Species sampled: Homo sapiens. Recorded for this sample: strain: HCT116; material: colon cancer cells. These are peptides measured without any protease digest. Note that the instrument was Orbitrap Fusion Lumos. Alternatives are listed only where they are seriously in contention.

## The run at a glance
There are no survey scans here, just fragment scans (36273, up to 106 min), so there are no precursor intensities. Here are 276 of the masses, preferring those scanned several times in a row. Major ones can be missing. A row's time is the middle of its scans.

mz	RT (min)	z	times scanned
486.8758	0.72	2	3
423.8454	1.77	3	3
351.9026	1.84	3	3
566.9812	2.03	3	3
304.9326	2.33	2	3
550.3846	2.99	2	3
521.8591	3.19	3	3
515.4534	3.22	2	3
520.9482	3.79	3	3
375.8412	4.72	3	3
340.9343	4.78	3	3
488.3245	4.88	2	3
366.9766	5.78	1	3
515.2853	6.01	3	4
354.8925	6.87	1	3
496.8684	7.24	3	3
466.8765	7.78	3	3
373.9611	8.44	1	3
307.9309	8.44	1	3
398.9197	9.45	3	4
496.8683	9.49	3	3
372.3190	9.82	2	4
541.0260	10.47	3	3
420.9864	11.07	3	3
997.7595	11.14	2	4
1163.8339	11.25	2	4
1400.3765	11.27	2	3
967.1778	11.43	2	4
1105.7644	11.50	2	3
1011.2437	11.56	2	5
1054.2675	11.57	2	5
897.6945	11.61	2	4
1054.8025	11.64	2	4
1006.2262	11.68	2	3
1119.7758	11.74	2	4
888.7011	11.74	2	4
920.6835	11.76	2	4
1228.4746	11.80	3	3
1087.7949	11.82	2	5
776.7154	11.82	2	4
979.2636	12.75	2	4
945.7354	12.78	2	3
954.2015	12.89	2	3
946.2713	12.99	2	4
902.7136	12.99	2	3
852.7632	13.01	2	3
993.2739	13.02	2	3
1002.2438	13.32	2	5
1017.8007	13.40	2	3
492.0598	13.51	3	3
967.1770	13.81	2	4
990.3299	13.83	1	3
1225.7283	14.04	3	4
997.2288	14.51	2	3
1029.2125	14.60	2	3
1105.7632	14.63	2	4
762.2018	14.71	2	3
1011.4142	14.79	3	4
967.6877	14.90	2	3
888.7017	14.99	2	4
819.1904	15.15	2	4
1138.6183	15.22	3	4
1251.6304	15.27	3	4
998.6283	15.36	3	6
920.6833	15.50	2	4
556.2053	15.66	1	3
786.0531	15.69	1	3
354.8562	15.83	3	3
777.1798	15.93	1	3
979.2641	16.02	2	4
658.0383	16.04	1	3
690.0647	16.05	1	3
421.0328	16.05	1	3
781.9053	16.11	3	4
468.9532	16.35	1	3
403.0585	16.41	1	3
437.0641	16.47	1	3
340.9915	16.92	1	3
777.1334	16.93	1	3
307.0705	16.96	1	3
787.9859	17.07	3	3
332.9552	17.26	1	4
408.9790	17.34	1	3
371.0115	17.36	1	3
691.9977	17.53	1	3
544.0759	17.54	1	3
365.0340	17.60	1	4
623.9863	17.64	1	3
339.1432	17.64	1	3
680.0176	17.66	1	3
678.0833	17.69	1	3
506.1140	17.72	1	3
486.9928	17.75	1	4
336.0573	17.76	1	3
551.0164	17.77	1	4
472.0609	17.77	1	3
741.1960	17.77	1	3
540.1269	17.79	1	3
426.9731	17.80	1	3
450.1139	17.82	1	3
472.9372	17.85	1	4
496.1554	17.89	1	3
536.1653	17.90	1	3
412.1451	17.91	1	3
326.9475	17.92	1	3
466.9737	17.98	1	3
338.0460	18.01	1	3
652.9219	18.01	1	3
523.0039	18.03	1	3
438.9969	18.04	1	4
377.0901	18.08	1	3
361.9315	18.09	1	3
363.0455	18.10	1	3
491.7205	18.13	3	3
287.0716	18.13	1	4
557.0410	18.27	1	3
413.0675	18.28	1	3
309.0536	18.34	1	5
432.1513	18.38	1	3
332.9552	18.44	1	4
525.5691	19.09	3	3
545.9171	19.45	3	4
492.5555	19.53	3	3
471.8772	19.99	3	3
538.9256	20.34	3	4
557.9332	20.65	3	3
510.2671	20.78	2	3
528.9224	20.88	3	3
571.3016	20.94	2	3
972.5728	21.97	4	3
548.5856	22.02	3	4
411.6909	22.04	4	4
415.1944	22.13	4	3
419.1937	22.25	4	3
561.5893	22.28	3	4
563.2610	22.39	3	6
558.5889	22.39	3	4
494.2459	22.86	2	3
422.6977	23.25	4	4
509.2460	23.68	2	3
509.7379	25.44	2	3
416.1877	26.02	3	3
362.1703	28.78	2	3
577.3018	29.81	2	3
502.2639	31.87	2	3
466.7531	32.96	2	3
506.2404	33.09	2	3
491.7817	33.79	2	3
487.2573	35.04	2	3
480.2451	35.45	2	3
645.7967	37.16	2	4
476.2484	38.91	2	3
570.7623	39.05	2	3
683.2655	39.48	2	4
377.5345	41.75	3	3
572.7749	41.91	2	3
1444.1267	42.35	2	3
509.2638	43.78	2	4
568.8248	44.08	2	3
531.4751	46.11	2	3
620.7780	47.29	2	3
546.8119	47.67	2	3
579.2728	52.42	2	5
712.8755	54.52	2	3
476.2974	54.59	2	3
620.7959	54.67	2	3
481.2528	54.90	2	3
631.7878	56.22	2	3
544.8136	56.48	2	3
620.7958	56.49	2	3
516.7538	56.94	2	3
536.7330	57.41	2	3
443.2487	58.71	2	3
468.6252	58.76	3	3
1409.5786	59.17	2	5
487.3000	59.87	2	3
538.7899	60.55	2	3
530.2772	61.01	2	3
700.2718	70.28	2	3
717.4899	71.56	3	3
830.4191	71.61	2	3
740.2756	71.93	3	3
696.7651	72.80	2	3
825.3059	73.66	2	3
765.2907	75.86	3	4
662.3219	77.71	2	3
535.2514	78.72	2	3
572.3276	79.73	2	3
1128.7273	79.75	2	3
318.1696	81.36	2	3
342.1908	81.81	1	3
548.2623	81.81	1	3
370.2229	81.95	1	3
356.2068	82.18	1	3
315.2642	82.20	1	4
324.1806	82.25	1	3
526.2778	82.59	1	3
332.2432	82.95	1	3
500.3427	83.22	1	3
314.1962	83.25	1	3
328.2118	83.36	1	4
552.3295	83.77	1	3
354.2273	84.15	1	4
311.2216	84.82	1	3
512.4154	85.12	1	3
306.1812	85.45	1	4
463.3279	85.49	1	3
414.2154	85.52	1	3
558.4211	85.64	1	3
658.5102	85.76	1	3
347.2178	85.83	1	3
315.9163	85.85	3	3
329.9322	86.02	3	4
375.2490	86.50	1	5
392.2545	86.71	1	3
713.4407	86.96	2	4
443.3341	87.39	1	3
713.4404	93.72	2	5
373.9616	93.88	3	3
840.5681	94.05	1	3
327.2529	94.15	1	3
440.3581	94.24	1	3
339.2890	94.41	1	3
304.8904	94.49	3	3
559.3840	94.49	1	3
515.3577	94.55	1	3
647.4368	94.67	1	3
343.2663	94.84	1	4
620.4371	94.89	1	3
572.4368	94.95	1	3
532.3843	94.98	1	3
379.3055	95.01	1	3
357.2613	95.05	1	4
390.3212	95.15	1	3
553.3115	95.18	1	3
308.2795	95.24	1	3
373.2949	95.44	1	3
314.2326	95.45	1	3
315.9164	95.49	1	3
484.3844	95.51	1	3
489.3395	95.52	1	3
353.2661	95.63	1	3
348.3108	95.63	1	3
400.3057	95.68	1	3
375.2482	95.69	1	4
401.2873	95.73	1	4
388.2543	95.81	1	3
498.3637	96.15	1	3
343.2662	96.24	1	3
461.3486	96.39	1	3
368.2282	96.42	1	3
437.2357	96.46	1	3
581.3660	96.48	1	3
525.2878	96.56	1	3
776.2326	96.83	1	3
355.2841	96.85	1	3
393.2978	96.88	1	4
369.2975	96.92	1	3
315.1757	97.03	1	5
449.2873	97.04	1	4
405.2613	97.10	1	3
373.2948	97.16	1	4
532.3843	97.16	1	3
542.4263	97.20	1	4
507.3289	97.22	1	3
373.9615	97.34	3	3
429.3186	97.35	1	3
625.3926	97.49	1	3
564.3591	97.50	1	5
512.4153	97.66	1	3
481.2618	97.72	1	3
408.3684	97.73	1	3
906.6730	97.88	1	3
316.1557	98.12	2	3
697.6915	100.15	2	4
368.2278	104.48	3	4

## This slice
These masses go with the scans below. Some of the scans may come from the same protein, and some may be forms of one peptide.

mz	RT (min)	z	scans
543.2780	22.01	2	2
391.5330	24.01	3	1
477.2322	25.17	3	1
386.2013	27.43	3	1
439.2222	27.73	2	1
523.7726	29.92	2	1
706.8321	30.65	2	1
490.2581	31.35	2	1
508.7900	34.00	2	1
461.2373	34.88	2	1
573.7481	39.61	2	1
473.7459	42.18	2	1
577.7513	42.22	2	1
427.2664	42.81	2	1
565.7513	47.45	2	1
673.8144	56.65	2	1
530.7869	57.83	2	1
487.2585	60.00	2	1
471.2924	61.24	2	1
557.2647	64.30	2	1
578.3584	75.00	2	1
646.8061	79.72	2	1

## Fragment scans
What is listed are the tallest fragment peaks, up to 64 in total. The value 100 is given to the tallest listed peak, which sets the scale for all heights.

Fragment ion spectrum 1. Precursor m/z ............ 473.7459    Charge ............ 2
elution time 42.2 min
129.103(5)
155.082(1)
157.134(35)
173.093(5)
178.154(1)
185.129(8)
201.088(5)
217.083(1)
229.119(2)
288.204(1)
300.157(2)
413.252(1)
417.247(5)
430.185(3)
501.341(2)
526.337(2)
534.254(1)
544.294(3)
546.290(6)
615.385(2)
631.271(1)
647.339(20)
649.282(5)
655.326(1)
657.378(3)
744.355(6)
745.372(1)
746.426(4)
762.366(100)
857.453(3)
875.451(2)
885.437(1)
Best hit: AIDTEERL
ID confidence: confident
Other contenders: n/a
From: Eukaryotic translation initiation factor 4 gamma 1 (EIF4G1, Q04637)
Marked peaks:
- y2, 288.20
- y3, 417.25
- y4, 546.29
- y5, 647.34
- y6, 762.37
- y7, 875.45
- b2, 185.13
- b3, 300.16
- y6-H2O, 744.36
- a2, 157.13
- int(DT), 217.08
- int(ID), 229.12

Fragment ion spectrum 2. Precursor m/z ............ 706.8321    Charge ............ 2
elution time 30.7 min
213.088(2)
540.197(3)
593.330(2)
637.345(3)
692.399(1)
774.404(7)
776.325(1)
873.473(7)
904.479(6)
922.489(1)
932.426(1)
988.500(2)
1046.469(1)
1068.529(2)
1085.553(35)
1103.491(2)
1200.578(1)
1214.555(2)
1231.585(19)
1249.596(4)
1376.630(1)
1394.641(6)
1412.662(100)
Best hit: [Gln->pyro-Glu]-QTDPDVHRNGKY
ID confidence: confident
Other contenders: n/a
From: Coiled-coil domain-containing protein 110 (CCDC110, Q8TBZ0)
Marked peaks:
- y5, 637.35
- y6, 774.40
- y7, 873.47
- y8, 988.50
- y9, 1085.55
- y10, 1200.58
- b2, 213.09
- b5, 540.20
- b7, 776.33
- b8, 932.43
- b9, 1046.47
- b10, 1103.49
- b11, 1231.59
- y9-NH3, 1068.53
- b11-NH3, 1214.56
- precursor, 1412.66

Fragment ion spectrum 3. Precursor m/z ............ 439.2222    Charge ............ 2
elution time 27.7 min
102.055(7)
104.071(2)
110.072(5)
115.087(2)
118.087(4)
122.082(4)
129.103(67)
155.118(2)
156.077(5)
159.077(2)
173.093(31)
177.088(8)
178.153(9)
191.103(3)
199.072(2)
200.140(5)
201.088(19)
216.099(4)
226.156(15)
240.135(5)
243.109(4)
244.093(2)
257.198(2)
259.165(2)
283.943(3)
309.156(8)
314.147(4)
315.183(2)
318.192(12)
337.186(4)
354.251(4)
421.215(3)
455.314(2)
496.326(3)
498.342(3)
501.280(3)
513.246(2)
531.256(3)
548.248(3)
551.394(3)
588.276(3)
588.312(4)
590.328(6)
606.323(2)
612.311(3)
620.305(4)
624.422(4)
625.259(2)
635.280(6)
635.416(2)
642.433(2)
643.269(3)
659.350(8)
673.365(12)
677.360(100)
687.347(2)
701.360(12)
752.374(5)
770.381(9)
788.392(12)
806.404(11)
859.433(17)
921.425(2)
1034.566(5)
Best hit: AESSRGLSA
ID confidence: confident
Other contenders: n/a
From: Cerebral cavernous malformations 2 protein (CCM2, Q9BSQ5)
Marked peaks:
- y2, 177.09
- y6, 590.33
- y7, 677.36
- y8, 806.40
- b2, 201.09
- b5, 531.26
- b6, 588.28
- b7, 701.36
- b8, 788.39
- y2-H2O, 159.08
- y7-H2O, 659.35
- b5-H2O, 513.25
- b8-H2O, 770.38
- a2, 173.09
- a7, 673.37
- immonium E, 102.06

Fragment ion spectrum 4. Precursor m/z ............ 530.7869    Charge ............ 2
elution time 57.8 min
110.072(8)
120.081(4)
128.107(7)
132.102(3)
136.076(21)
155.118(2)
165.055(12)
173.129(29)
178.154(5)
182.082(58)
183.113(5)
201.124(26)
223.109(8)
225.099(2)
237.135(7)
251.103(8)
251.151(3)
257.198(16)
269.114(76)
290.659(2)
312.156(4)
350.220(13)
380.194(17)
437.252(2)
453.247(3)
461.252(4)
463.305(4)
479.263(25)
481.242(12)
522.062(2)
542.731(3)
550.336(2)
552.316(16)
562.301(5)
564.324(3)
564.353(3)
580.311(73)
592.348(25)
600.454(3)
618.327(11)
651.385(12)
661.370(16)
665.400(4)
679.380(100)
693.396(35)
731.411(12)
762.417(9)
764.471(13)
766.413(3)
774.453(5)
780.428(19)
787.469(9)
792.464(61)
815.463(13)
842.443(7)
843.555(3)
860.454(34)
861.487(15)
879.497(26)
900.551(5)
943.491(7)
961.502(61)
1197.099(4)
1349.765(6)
Best hit: VTELHVISY
ID confidence: confident
Other contenders: n/a
From: E3 ubiquitin-protein ligase RNF213 (RNF213, Q63HN8)
Marked peaks:
- y1, 182.08
- y2, 269.11
- y5, 618.33
- y6, 731.41
- y7, 860.45
- y8, 961.50
- b2, 201.12
- b5, 580.31
- b5^2, 290.66
- b6, 679.38
- b7, 792.46
- b8, 879.50
- y2-H2O, 251.10
- y7-H2O, 842.44
- y8-H2O, 943.49
- b2-H2O, 183.11
- b3-H2O, 312.16
- b5-H2O, 562.30
- b6-H2O, 661.37
- b7-H2O, 774.45
- b8-H2O, 861.49
- a2, 173.13
- a5, 552.32
- a6, 651.39
- a7, 764.47
- int(HV), 237.14
- int(LH), 251.15
- int(LHV), 350.22
- int(ELH), 380.19
- int(HVIS), 437.25
- int(LHVI), 463.31
- int(ELHV), 479.26
- int(TELH), 481.24
- immonium H, 110.07
- immonium Y, 136.08

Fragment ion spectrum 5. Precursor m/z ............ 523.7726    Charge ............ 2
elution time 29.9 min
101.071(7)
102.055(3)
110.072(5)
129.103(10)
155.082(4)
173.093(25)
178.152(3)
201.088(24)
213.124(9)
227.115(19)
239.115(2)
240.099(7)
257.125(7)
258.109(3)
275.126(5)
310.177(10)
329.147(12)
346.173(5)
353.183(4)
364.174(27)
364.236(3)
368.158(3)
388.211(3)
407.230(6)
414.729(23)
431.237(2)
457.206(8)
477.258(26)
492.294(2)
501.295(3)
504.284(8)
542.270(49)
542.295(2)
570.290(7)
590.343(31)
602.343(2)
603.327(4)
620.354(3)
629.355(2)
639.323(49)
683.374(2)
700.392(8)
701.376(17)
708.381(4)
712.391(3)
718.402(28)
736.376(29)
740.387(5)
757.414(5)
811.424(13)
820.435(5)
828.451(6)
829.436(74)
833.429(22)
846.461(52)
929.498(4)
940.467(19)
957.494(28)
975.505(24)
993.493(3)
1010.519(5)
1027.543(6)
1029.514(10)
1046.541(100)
Best hit: AEQQLLHHA
ID confidence: confident
Other contenders: n/a
From: Oxysterol-binding protein-related protein 1 (OSBPL1A, Q9BXW6)
Marked peaks:
- y2, 227.12
- y3, 364.17
- y4, 477.26
- y5, 590.34
- y6, 718.40
- y7, 846.46
- y8, 975.51
- b2, 201.09
- b3, 329.15
- b4, 457.21
- b5, 570.29
- b6, 683.37
- b7, 820.44
- b8, 957.49
- y6-NH3, 701.38
- y7-NH3, 829.44
- b8-NH3, 940.47
- a2, 173.09
- a5, 542.30
- a8, 929.50
- precursor, 1046.54
- int(EQ-H2O), 240.10
- int(QQ), 257.13
- int(EQ), 258.11
- int(HH), 275.13
- int(LLH), 364.24
- int(LHH), 388.21
- int(QLLH), 492.29
- int(LLHH), 501.30
- immonium Q, 101.07
- immonium E, 102.06
- immonium H, 110.07

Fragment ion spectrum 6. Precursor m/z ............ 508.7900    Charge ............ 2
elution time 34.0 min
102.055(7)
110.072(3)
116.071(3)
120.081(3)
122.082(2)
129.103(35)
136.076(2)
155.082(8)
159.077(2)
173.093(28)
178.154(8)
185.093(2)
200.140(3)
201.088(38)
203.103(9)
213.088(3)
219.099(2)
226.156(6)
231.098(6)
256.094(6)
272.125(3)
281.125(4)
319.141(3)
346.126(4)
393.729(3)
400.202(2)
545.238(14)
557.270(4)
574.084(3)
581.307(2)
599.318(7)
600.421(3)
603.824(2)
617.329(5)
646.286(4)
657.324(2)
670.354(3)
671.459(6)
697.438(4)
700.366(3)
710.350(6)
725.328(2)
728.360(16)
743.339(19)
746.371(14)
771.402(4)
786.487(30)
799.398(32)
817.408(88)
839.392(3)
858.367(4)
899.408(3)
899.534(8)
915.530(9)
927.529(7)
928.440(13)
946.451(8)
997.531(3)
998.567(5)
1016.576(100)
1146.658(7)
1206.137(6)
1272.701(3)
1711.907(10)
Best hit: TEDAKRLIA
ID confidence: probable
Other contenders: n/a
From: E3 ubiquitin-protein ligase RNF213 (RNF213, Q63HN8)
Marked peaks:
- y5, 600.42
- y6, 671.46
- y7, 786.49
- y8, 915.53
- b2, 231.10
- b3, 346.13
- b8, 927.53
- b2-H2O, 213.09
- a2, 203.10
- a8, 899.53
- precursor, 1016.58
- immonium E, 102.06

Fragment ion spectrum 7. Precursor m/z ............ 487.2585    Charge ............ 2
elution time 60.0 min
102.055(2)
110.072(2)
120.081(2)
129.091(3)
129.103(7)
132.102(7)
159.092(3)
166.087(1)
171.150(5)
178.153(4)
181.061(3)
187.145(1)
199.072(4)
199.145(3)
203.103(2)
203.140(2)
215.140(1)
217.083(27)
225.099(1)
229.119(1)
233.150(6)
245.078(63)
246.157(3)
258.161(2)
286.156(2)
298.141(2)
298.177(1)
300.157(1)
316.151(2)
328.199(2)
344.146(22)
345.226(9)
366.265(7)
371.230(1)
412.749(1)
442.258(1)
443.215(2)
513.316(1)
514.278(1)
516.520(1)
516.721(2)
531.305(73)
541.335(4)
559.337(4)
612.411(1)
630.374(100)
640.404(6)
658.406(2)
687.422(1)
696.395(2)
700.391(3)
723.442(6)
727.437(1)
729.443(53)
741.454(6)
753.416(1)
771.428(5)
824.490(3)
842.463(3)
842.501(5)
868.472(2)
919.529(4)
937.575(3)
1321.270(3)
Best hit: DEVVWVRA
ID confidence: confident
Other contenders: n/a
From: Aspartate--tRNA ligase, cytoplasmic (DARS1, P14868)
Marked peaks:
- y2, 246.16
- y3, 345.23
- y4, 531.31
- y5, 630.37
- y6, 729.44
- b2, 245.08
- b3, 344.15
- b4, 443.22
- y3-NH3, 328.20
- y4-NH3, 514.28
- a2, 217.08
- a3, 316.15
- int(VV-CO), 171.15
- int(VV), 199.15
- int(EV), 229.12
- int(VW-CO), 258.16
- int(VW), 286.16
- int(WVR), 442.26
- immonium E, 102.06
- immonium W, 159.09

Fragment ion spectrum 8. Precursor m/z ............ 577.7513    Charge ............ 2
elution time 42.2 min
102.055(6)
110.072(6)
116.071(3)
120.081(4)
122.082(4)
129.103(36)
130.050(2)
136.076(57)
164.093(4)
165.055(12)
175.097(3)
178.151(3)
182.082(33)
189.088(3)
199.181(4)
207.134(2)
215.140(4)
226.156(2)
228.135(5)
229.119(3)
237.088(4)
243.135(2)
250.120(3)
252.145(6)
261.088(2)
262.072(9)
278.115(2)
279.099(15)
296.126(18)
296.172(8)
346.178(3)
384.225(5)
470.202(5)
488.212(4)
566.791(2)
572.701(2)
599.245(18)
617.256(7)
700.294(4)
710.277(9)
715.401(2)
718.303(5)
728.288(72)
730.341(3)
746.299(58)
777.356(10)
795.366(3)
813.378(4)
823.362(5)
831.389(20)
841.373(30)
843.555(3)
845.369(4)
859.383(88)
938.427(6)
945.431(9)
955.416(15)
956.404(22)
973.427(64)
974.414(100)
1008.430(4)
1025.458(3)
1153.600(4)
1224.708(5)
Best hit: ESDREELNY
ID confidence: confident
Other contenders: n/a
From: Protein CBFA2T2 (CBFA2T2, O43439)
Marked peaks:
- y1, 182.08
- y2, 296.13
- y7, 938.43
- y8, 1025.46
- b4, 488.21
- b5, 617.26
- b6, 746.30
- b7, 859.38
- b8, 973.43
- y2-H2O, 278.12
- y2-NH3, 279.10
- y8-NH3, 1008.43
- b4-H2O, 470.20
- b5-H2O, 599.25
- b6-H2O, 728.29
- b7-H2O, 841.37
- b8-H2O, 955.42
- b8-NH3, 956.40
- a1, 102.06
- a2, 189.09
- a6, 718.30
- a7, 831.39
- a8, 945.43
- int(EL-CO), 215.14
- int(LN), 228.14
- int(EL), 243.14
- immonium Y, 136.08

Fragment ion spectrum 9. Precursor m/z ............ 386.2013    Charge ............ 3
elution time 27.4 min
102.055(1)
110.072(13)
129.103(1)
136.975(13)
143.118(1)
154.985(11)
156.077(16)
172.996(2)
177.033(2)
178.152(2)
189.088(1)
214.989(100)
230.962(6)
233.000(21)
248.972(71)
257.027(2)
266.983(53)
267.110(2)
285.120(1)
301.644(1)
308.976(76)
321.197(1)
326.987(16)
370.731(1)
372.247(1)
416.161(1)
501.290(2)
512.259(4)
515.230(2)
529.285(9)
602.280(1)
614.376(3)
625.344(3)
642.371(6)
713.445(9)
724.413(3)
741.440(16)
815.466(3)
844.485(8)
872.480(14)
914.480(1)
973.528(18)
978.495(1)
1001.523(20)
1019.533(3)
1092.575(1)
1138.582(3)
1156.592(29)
Best hit: RRSEIVMEH
ID confidence: confident
Other contenders: n/a
From: E3 ubiquitin-protein ligase HECTD1 (HECTD1, Q9ULT8)
Marked peaks:
- y1, 156.08
- y2, 285.12
- y3, 416.16
- y4, 515.23
- b4, 529.29
- b5, 642.37
- b6, 741.44
- b7, 872.48
- b8, 1001.52
- y2-H2O, 267.11
- b4-NH3, 512.26
- b5-NH3, 625.34
- b6-NH3, 724.41
- a3, 372.25
- a4, 501.29
- a5, 614.38
- a6, 713.45
- a7, 844.49
- a8, 973.53
- precursor, 1156.59
- immonium E, 102.06
- immonium H, 110.07

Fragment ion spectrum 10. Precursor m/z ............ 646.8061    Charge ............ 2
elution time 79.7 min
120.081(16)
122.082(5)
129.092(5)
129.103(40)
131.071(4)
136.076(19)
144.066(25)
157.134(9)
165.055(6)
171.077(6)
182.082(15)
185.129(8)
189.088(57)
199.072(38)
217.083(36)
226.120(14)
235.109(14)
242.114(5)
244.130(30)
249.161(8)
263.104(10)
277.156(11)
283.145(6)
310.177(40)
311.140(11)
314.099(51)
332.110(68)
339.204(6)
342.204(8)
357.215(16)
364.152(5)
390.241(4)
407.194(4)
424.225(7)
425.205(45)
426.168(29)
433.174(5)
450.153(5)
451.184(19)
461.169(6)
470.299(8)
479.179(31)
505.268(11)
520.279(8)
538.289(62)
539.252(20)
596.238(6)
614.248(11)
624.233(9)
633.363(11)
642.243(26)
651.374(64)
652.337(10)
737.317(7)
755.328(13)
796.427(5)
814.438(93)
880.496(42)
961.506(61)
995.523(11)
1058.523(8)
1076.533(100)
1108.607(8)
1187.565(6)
Best hit: DTDFYILDKY
ID confidence: confident
Other contenders: n/a
From: Aspartate--tRNA ligase, cytoplasmic (DARS1, P14868)
Marked peaks:
- y1, 182.08
- y2, 310.18
- y3, 425.21
- y4, 538.29
- y5, 651.37
- y6, 814.44
- y7, 961.51
- y8, 1076.53
- b2, 217.08
- b3, 332.11
- b4, 479.18
- b5, 642.24
- b6, 755.33
- y3-H2O, 407.19
- y4-H2O, 520.28
- y5-H2O, 633.36
- y6-H2O, 796.43
- y8-H2O, 1058.52
- b2-H2O, 199.07
- b3-H2O, 314.10
- b4-H2O, 461.17
- b5-H2O, 624.23
- b6-H2O, 737.32
- a2, 189.09
- a4, 451.18
- a5, 614.25
- int(DF-CO), 235.11
- int(DK), 244.13
- int(YI-CO), 249.16
- int(DF), 263.10
- int(YI), 277.16
- int(FY-CO), 283.15
- int(FY), 311.14
- int(ILD), 342.20
- int(LDK), 357.22
- int(TDF), 364.15
- int(YIL), 390.24
- int(FYI), 424.23
- int(DFY), 426.17
- int(ILDK), 470.30
- int(YILD), 505.27
- int(DFYI), 539.25
- immonium F, 120.08
- immonium Y, 136.08

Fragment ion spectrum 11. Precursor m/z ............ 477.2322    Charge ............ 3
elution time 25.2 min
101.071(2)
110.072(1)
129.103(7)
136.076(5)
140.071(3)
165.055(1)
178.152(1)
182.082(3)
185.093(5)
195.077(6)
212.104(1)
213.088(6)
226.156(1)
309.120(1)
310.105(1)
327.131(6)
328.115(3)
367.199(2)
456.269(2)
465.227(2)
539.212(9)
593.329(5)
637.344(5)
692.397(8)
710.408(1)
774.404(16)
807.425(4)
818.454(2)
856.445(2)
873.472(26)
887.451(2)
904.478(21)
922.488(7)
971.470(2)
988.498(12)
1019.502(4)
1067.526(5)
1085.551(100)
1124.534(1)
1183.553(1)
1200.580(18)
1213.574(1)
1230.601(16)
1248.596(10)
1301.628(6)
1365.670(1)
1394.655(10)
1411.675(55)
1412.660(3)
Against scan 2, this peptide measures about 17.03 Da heavier. Shared peaks include that scan's y5, y6, y7, y8, y9 and y10.
Best hit: QTDPDVHRNGKY
ID confidence: confident
Other contenders: n/a
From: Coiled-coil domain-containing protein 110 (CCDC110, Q8TBZ0)
Marked peaks:
- y1, 182.08
- y3, 367.20
- y5, 637.34
- y6, 774.40
- y7, 873.47
- y8, 988.50
- y9, 1085.55
- y10, 1200.58
- y11, 1301.63
- y7-NH3, 856.45
- y8-NH3, 971.47
- y10-NH3, 1183.55
- b2-H2O, 212.10
- b2-NH3, 213.09
- b3-H2O, 327.13
- b3-NH3, 328.12
- b5-H2O, 539.21
- b11-H2O, 1230.60
- a1, 101.07
- int(RNGK), 456.27
- immonium H, 110.07
- immonium Y, 136.08

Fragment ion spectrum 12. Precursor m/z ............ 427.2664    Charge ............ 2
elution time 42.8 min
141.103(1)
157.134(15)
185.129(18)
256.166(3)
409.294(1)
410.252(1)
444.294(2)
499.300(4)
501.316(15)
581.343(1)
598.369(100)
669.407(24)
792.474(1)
Best hit: ALAPGVRAV
ID confidence: confident
Other contenders: n/a
From: E3 ubiquitin-protein ligase RNF114 (RNF114, Q9Y508)
Marked peaks:
- y4, 444.29
- y5, 501.32
- y6, 598.37
- y7, 669.41
- b2, 185.13
- b3, 256.17
- y6-NH3, 581.34
- a2, 157.13
- int(PGVR), 410.25

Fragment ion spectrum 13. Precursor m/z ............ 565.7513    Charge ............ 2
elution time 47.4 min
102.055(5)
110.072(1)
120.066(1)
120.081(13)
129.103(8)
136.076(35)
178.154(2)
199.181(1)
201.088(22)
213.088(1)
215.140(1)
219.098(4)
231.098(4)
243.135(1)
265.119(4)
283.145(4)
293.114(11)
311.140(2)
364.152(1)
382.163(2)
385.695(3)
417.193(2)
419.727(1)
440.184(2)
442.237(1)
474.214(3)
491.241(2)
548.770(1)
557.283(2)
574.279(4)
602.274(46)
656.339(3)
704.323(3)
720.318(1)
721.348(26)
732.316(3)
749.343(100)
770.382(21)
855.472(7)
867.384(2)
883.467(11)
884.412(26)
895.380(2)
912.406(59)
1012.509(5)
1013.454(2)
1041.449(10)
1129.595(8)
Best hit: REMGQFYEA
ID confidence: confident
Other contenders: n/a
From: Up-regulator of cell proliferation (URGCP, Q8TCY9)
Marked peaks:
- y2, 219.10
- y3, 382.16
- b3, 417.19
- b4, 474.21
- b5, 602.27
- b6, 749.34
- b7, 912.41
- b8, 1041.45
- y2-H2O, 201.09
- y3-H2O, 364.15
- b6-NH3, 732.32
- b7-NH3, 895.38
- a5, 574.28
- a6, 721.35
- a7, 884.41
- a8, 1013.45
- int(YE-CO), 265.12
- int(FY-CO), 283.15
- int(YE), 293.11
- int(FY), 311.14
- int(FYE), 440.18
- immonium E, 102.06
- immonium F, 120.08
- immonium Y, 136.08

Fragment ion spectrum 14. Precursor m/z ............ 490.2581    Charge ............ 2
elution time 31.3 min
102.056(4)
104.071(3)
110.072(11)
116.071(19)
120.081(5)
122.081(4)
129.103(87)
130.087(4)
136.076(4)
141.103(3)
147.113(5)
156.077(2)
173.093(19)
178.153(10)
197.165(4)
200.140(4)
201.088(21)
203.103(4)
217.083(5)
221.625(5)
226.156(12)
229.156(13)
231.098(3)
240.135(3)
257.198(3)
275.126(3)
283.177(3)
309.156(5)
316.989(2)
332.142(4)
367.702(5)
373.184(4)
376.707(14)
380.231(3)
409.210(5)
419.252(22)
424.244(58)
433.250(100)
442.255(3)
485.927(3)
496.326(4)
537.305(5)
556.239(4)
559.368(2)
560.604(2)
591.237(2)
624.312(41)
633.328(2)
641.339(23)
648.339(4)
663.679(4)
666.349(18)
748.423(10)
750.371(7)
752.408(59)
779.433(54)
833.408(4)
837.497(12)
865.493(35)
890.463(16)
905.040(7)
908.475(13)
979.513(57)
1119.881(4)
Best hit: AEIEKFDK
ID confidence: confident
Other contenders: n/a
From: Thymosin beta-4 (TMSB4X, P62328) (or a close relative)
Marked peaks:
- y1, 147.11
- y3, 409.21
- y4, 537.31
- y5, 666.35
- y6, 779.43
- y7, 908.48
- b2, 201.09
- b7, 833.41
- y1-H2O, 129.10
- y1-NH3, 130.09
- y5-H2O, 648.34
- y7-H2O, 890.46
- a2, 173.09
- precursor, 979.51
- immonium E, 102.06
- immonium F, 120.08

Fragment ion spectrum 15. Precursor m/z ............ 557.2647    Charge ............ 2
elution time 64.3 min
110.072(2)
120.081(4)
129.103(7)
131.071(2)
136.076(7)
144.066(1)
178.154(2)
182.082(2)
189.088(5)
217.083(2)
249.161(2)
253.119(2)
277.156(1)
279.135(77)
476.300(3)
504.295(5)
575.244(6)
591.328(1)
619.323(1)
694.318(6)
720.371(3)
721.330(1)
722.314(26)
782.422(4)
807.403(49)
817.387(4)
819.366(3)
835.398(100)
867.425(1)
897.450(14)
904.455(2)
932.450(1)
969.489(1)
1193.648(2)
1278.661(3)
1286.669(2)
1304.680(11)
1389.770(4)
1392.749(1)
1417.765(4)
Best hit: DTDSRFIPY
ID confidence: confident
Other contenders: n/a
From: SEC23-interacting protein (SEC23IP, Q9Y6Y8)
Marked peaks:
- y1, 182.08
- y2, 279.14
- y6, 782.42
- y7, 897.45
- b2, 217.08
- b5, 575.24
- b6, 722.31
- b7, 835.40
- b8, 932.45
- b7-H2O, 817.39
- a2, 189.09
- a6, 694.32
- a7, 807.40
- a8, 904.46
- int(SRFI), 504.30
- immonium F, 120.08
- immonium Y, 136.08

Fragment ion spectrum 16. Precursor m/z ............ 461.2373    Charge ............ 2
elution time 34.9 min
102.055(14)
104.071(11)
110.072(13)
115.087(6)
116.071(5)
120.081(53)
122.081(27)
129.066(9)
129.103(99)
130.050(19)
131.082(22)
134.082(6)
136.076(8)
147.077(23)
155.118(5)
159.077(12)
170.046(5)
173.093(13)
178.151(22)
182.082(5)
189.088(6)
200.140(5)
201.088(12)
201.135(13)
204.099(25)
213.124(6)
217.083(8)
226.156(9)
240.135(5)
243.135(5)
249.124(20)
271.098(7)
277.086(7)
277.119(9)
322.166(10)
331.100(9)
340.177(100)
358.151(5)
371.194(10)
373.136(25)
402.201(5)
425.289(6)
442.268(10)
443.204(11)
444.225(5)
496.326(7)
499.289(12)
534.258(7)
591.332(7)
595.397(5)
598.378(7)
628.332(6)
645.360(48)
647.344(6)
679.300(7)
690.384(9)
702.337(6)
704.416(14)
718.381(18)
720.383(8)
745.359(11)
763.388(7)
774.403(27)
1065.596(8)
Best hit: FEKELAGQ
ID confidence: confident
Other contenders: n/a
From: Ladinin-1 (LAD1, O00515)
Marked peaks:
- y1, 147.08
- y2, 204.10
- y6, 645.36
- y7, 774.40
- b2, 277.12
- b4, 534.26
- b5, 647.34
- b6, 718.38
- y1-H2O, 129.07
- y1-NH3, 130.05
- y4-NH3, 371.19
- y6-NH3, 628.33
- a2, 249.12
- a6, 690.38
- int(KELA), 442.27
- immonium E, 102.06
- immonium F, 120.08

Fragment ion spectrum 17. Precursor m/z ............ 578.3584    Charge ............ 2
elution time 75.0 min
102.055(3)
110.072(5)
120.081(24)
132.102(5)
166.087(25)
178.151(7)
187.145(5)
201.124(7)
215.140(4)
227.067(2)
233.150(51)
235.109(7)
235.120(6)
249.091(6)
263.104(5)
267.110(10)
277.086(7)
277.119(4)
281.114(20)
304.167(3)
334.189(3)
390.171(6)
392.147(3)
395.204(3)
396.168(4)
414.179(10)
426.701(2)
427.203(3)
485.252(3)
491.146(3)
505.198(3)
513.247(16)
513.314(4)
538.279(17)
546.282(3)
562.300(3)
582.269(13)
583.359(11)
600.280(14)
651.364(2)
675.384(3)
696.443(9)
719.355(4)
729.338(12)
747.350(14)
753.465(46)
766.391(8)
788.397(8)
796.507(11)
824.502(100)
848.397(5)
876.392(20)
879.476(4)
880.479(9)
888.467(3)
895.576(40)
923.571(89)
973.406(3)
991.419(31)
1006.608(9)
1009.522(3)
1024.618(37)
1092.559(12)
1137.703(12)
Best hit: RLLAEIGAVTL
ID confidence: confident
Other contenders: n/a
From: tRNA-splicing endonuclease subunit Sen34 (TSEN34, Q9BSV6)
Marked peaks:
- y1, 132.10
- y2, 233.15
- b5, 583.36
- b6, 696.44
- b7, 753.47
- b8, 824.50
- b9, 923.57
- b10, 1024.62
- y2-H2O, 215.14
- b10-H2O, 1006.61
- a8, 796.51
- a9, 895.58
- int(VT), 201.12
- immonium E, 102.06
Looks chimeric with: HEFVSFEDF, 2+, precursor 578.75. Ions: y1 166.09, b2 267.11, y2 281.11, b3 414.18, b4 513.25, b5 600.28, b6 747.35, b7 876.39, b8 991.42

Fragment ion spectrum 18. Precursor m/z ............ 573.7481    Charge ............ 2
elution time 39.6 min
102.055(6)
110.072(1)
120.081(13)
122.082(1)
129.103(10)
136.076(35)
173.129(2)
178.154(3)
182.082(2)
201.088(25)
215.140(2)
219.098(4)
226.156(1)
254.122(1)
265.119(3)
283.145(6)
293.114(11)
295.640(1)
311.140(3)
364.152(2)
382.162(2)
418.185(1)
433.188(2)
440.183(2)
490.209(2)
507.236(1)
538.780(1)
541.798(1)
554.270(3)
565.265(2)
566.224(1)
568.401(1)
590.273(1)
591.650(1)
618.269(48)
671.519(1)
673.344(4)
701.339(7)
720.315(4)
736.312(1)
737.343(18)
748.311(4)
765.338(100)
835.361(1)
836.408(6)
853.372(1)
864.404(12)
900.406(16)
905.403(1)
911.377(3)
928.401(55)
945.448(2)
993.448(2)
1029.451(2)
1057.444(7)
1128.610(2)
Relative to scan 13, the neutral mass is about 15.99 Da heavier. The peaks in common include that scan's y2 and y3. Shifted by that mass: that scan's b3 to 433.19, b4 to 490.21, b5 to 618.27, b6 to 765.34, b7 to 928.40.
Best hit: REM[Oxidation]GQFYEA
ID confidence: confident
Other contenders: n/a
From: Up-regulator of cell proliferation (URGCP, Q8TCY9)
Marked peaks:
- y2, 219.10
- y3, 382.16
- b3, 433.19
- b4, 490.21
- b5, 618.27
- b6, 765.34
- b7, 928.40
- b8, 1057.44
- y2-H2O, 201.09
- y3-H2O, 364.15
- b5-CH4SO, 554.27
- b6-CH4SO, 701.34
- b6-NH3, 748.31
- b7-CH4SO, 864.40
- b7-NH3, 911.38
- b8-CH4SO, 993.45
- a5, 590.27
- a6, 737.34
- a7, 900.41
- a8, 1029.45
- int(YE-CO), 265.12
- int(FY-CO), 283.15
- int(YE), 293.11
- int(FY), 311.14
- int(FYE), 440.18
- immonium E, 102.06
- immonium F, 120.08
- immonium Y, 136.08

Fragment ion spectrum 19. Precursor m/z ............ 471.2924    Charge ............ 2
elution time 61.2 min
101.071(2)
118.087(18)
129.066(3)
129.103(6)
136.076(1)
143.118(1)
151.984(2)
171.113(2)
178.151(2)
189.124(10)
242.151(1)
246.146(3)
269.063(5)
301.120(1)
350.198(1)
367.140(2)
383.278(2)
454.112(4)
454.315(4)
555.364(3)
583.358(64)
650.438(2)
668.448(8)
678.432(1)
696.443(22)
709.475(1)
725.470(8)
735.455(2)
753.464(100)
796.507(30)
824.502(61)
Against scan 17, the neutral mass is about 214.13 Da lighter. Recurring here: scan 17's b5, b6, b7 and b8.
Best hit: RLLAEIGAV
ID confidence: confident
Other contenders: n/a
From: tRNA-splicing endonuclease subunit Sen34 (TSEN34, Q9BSV6)
Marked peaks:
- y1, 118.09
- y2, 189.12
- y3, 246.15
- b3, 383.28
- b4, 454.32
- b5, 583.36
- b6, 696.44
- b7, 753.46
- b8, 824.50
- y2-H2O, 171.11
- b6-H2O, 678.43
- b7-H2O, 735.46
- a5, 555.36
- a6, 668.45
- a7, 725.47
- a8, 796.51
- int(GA-CO), 101.07
- int(GA), 129.07
- int(IGA), 242.15

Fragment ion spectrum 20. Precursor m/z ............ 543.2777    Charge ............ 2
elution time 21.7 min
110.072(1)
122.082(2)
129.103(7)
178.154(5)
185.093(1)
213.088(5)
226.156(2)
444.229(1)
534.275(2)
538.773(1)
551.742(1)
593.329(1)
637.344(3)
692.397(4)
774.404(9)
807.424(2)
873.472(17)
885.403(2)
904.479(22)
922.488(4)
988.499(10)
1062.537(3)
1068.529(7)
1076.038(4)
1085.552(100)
Compared with scan 11, the neutral mass is about 344.13 Da lighter. Recurring here: that scan's y5, y6, y7 and y8.
Best hit: PDVHRNGKY
ID confidence: confident
Other contenders: n/a
From: Coiled-coil domain-containing protein 110 (CCDC110, Q8TBZ0)
Marked peaks:
- y5, 637.34
- y6, 774.40
- y7, 873.47
- y8, 988.50
- b2, 213.09
- b8, 904.48
- b8-NH3^2, 444.23
- a2, 185.09
- precursor-H2O^2, 534.28
- precursor, 1085.55
- immonium H, 110.07

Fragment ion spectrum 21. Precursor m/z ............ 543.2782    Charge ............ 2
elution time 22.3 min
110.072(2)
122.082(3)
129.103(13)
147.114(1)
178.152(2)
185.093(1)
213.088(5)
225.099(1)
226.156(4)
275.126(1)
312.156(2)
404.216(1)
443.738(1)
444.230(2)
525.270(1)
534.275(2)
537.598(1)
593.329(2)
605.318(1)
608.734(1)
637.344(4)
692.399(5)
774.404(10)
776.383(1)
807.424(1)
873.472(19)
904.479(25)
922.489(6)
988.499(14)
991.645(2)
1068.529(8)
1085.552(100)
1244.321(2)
The same precursor as scan 20. The peaks in common include that scan's b2, b8, y5, y6, y7 and y8.
Best hit: PDVHRNGKY
ID confidence: confident
Other contenders: n/a
From: Coiled-coil domain-containing protein 110 (CCDC110, Q8TBZ0)
Marked peaks:
- y5, 637.34
- y6, 774.40
- y7, 873.47
- y8, 988.50
- b2, 213.09
- b3, 312.16
- b5, 605.32
- b7, 776.38
- b8, 904.48
- b8-H2O^2, 443.74
- b8-NH3^2, 444.23
- a2, 185.09
- precursor-H2O^2, 534.28
- precursor, 1085.55
- immonium H, 110.07

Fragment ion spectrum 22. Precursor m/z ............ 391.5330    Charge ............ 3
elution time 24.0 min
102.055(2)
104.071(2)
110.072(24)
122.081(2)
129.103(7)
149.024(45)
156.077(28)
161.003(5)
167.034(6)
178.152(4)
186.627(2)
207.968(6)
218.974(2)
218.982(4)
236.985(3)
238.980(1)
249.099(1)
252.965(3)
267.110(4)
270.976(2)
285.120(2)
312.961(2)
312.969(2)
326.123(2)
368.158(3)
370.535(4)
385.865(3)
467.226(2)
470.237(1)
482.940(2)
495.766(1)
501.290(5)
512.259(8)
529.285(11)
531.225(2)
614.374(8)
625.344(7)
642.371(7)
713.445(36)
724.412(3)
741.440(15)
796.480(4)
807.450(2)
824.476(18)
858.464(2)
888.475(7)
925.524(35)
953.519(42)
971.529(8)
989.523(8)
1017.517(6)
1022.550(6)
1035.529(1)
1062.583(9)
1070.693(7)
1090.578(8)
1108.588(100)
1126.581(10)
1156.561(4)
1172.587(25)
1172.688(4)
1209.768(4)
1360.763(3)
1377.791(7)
Against scan 9, this peptide measures about 16.00 Da heavier. Shared peaks include that scan's b4, b5, b6, y1 and y2. Shifted by that mass: scan 9's b7 to 888.48, b8 to 1017.52, y4 to 531.23.
Best hit: RRSEIVM[Oxidation]EH
ID confidence: confident
Other contenders: n/a
From: E3 ubiquitin-protein ligase HECTD1 (HECTD1, Q9ULT8)
Marked peaks:
- y1, 156.08
- y2, 285.12
- y4, 531.23
- b4, 529.29
- b5, 642.37
- b6, 741.44
- b7, 888.48
- b8, 1017.52
- y2-H2O, 267.11
- y3-CH4SO, 368.16
- y4-CH4SO, 467.23
- b4-NH3, 512.26
- b5-NH3, 625.34
- b6-NH3, 724.41
- b7-CH4SO, 824.48
- b8-CH4SO, 953.52
- a4, 501.29
- a5, 614.37
- a6, 713.45
- a8, 989.52
- precursor, 1172.59
- immonium E, 102.06
- immonium H, 110.07

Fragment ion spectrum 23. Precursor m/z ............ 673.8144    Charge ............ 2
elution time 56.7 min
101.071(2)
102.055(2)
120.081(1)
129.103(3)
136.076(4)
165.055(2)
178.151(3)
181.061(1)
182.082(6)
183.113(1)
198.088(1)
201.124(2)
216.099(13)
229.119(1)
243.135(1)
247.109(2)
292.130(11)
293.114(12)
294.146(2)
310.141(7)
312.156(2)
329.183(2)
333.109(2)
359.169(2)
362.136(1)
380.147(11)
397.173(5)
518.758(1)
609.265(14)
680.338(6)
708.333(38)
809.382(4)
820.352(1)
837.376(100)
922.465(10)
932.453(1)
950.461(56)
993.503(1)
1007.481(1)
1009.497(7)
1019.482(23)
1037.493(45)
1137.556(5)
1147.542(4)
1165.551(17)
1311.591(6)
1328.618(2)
Best hit: RSDSYVELSQY
ID confidence: confident
Other contenders: n/a
From: Nuclear cap-binding protein subunit 2 (NCBP2, P52298)
Marked peaks:
- y1, 182.08
- y2, 310.14
- y3, 397.17
- b3, 359.17
- b5, 609.27
- b6, 708.33
- b7, 837.38
- b8, 950.46
- b9, 1037.49
- b10, 1165.55
- y2-H2O, 292.13
- y2-NH3, 293.11
- y3-NH3, 380.15
- b7-NH3, 820.35
- b8-H2O, 932.45
- b9-H2O, 1019.48
- b10-H2O, 1147.54
- a6, 680.34
- a7, 809.38
- a8, 922.47
- a9, 1009.50
- a10, 1137.56
- int(LS-H2O), 183.11
- int(SQ-H2O), 198.09
- int(LS), 201.12
- int(SQ), 216.10
- int(VE), 229.12
- int(EL), 243.14
- int(LSQ), 329.18
- immonium Q, 101.07
- immonium E, 102.06
- immonium Y, 136.08

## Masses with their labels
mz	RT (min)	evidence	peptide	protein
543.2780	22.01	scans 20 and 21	PDVHRNGKY	CCDC110
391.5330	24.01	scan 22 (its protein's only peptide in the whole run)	RRSEIVM[Oxidation]EH	HECTD1 (rests on one peptide)
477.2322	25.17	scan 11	QTDPDVHRNGKY	CCDC110
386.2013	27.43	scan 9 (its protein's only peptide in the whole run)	RRSEIVMEH	HECTD1 (rests on one peptide)
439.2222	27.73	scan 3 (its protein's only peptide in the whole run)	AESSRGLSA	CCM2 (rests on one peptide)
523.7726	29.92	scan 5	AEQQLLHHA	OSBPL1A
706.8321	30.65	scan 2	[Gln->pyro-Glu]-QTDPDVHRNGKY	CCDC110
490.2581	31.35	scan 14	AEIEKFDK	TMSB4X (or a close relative)
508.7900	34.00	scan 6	TEDAKRLIA	RNF213
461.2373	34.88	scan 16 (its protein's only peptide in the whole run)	FEKELAGQ	LAD1 (rests on one peptide)
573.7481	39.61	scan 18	REM[Oxidation]GQFYEA	URGCP
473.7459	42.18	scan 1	AIDTEERL	EIF4G1
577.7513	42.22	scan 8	ESDREELNY	CBFA2T2
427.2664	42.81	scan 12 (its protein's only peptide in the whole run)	ALAPGVRAV	RNF114 (rests on one peptide)
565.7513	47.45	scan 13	REMGQFYEA	URGCP
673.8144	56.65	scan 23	RSDSYVELSQY	NCBP2
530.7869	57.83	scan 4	VTELHVISY	RNF213
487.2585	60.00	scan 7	DEVVWVRA	DARS1
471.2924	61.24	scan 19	RLLAEIGAV	TSEN34
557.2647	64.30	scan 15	DTDSRFIPY	SEC23IP
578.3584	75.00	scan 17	RLLAEIGAVTL	TSEN34
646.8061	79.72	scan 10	DTDFYILDKY	DARS1

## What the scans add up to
- Scans 2, 11, 20 and 21: 2 peptides of Coiled-coil domain-containing protein 110 (CCDC110, Q8TBZ0). These scans cover residues 270-281 of its 833 residues.
- Scans 4 and 6: 2 peptides of E3 ubiquitin-protein ligase RNF213 (RNF213, Q63HN8). These scans cover residues 1075-1083 and 4915-4923 of its 5207 residues.
- Scans 7 and 10: 2 peptides of Aspartate--tRNA ligase, cytoplasmic (DARS1, P14868). These scans cover residues 57-64 and 385-394 of its 501 residues.
- Scans 17 and 19: 2 peptides of tRNA-splicing endonuclease subunit Sen34 (TSEN34, Q9BSV6). These scans cover residues 58-68 of its 310 residues.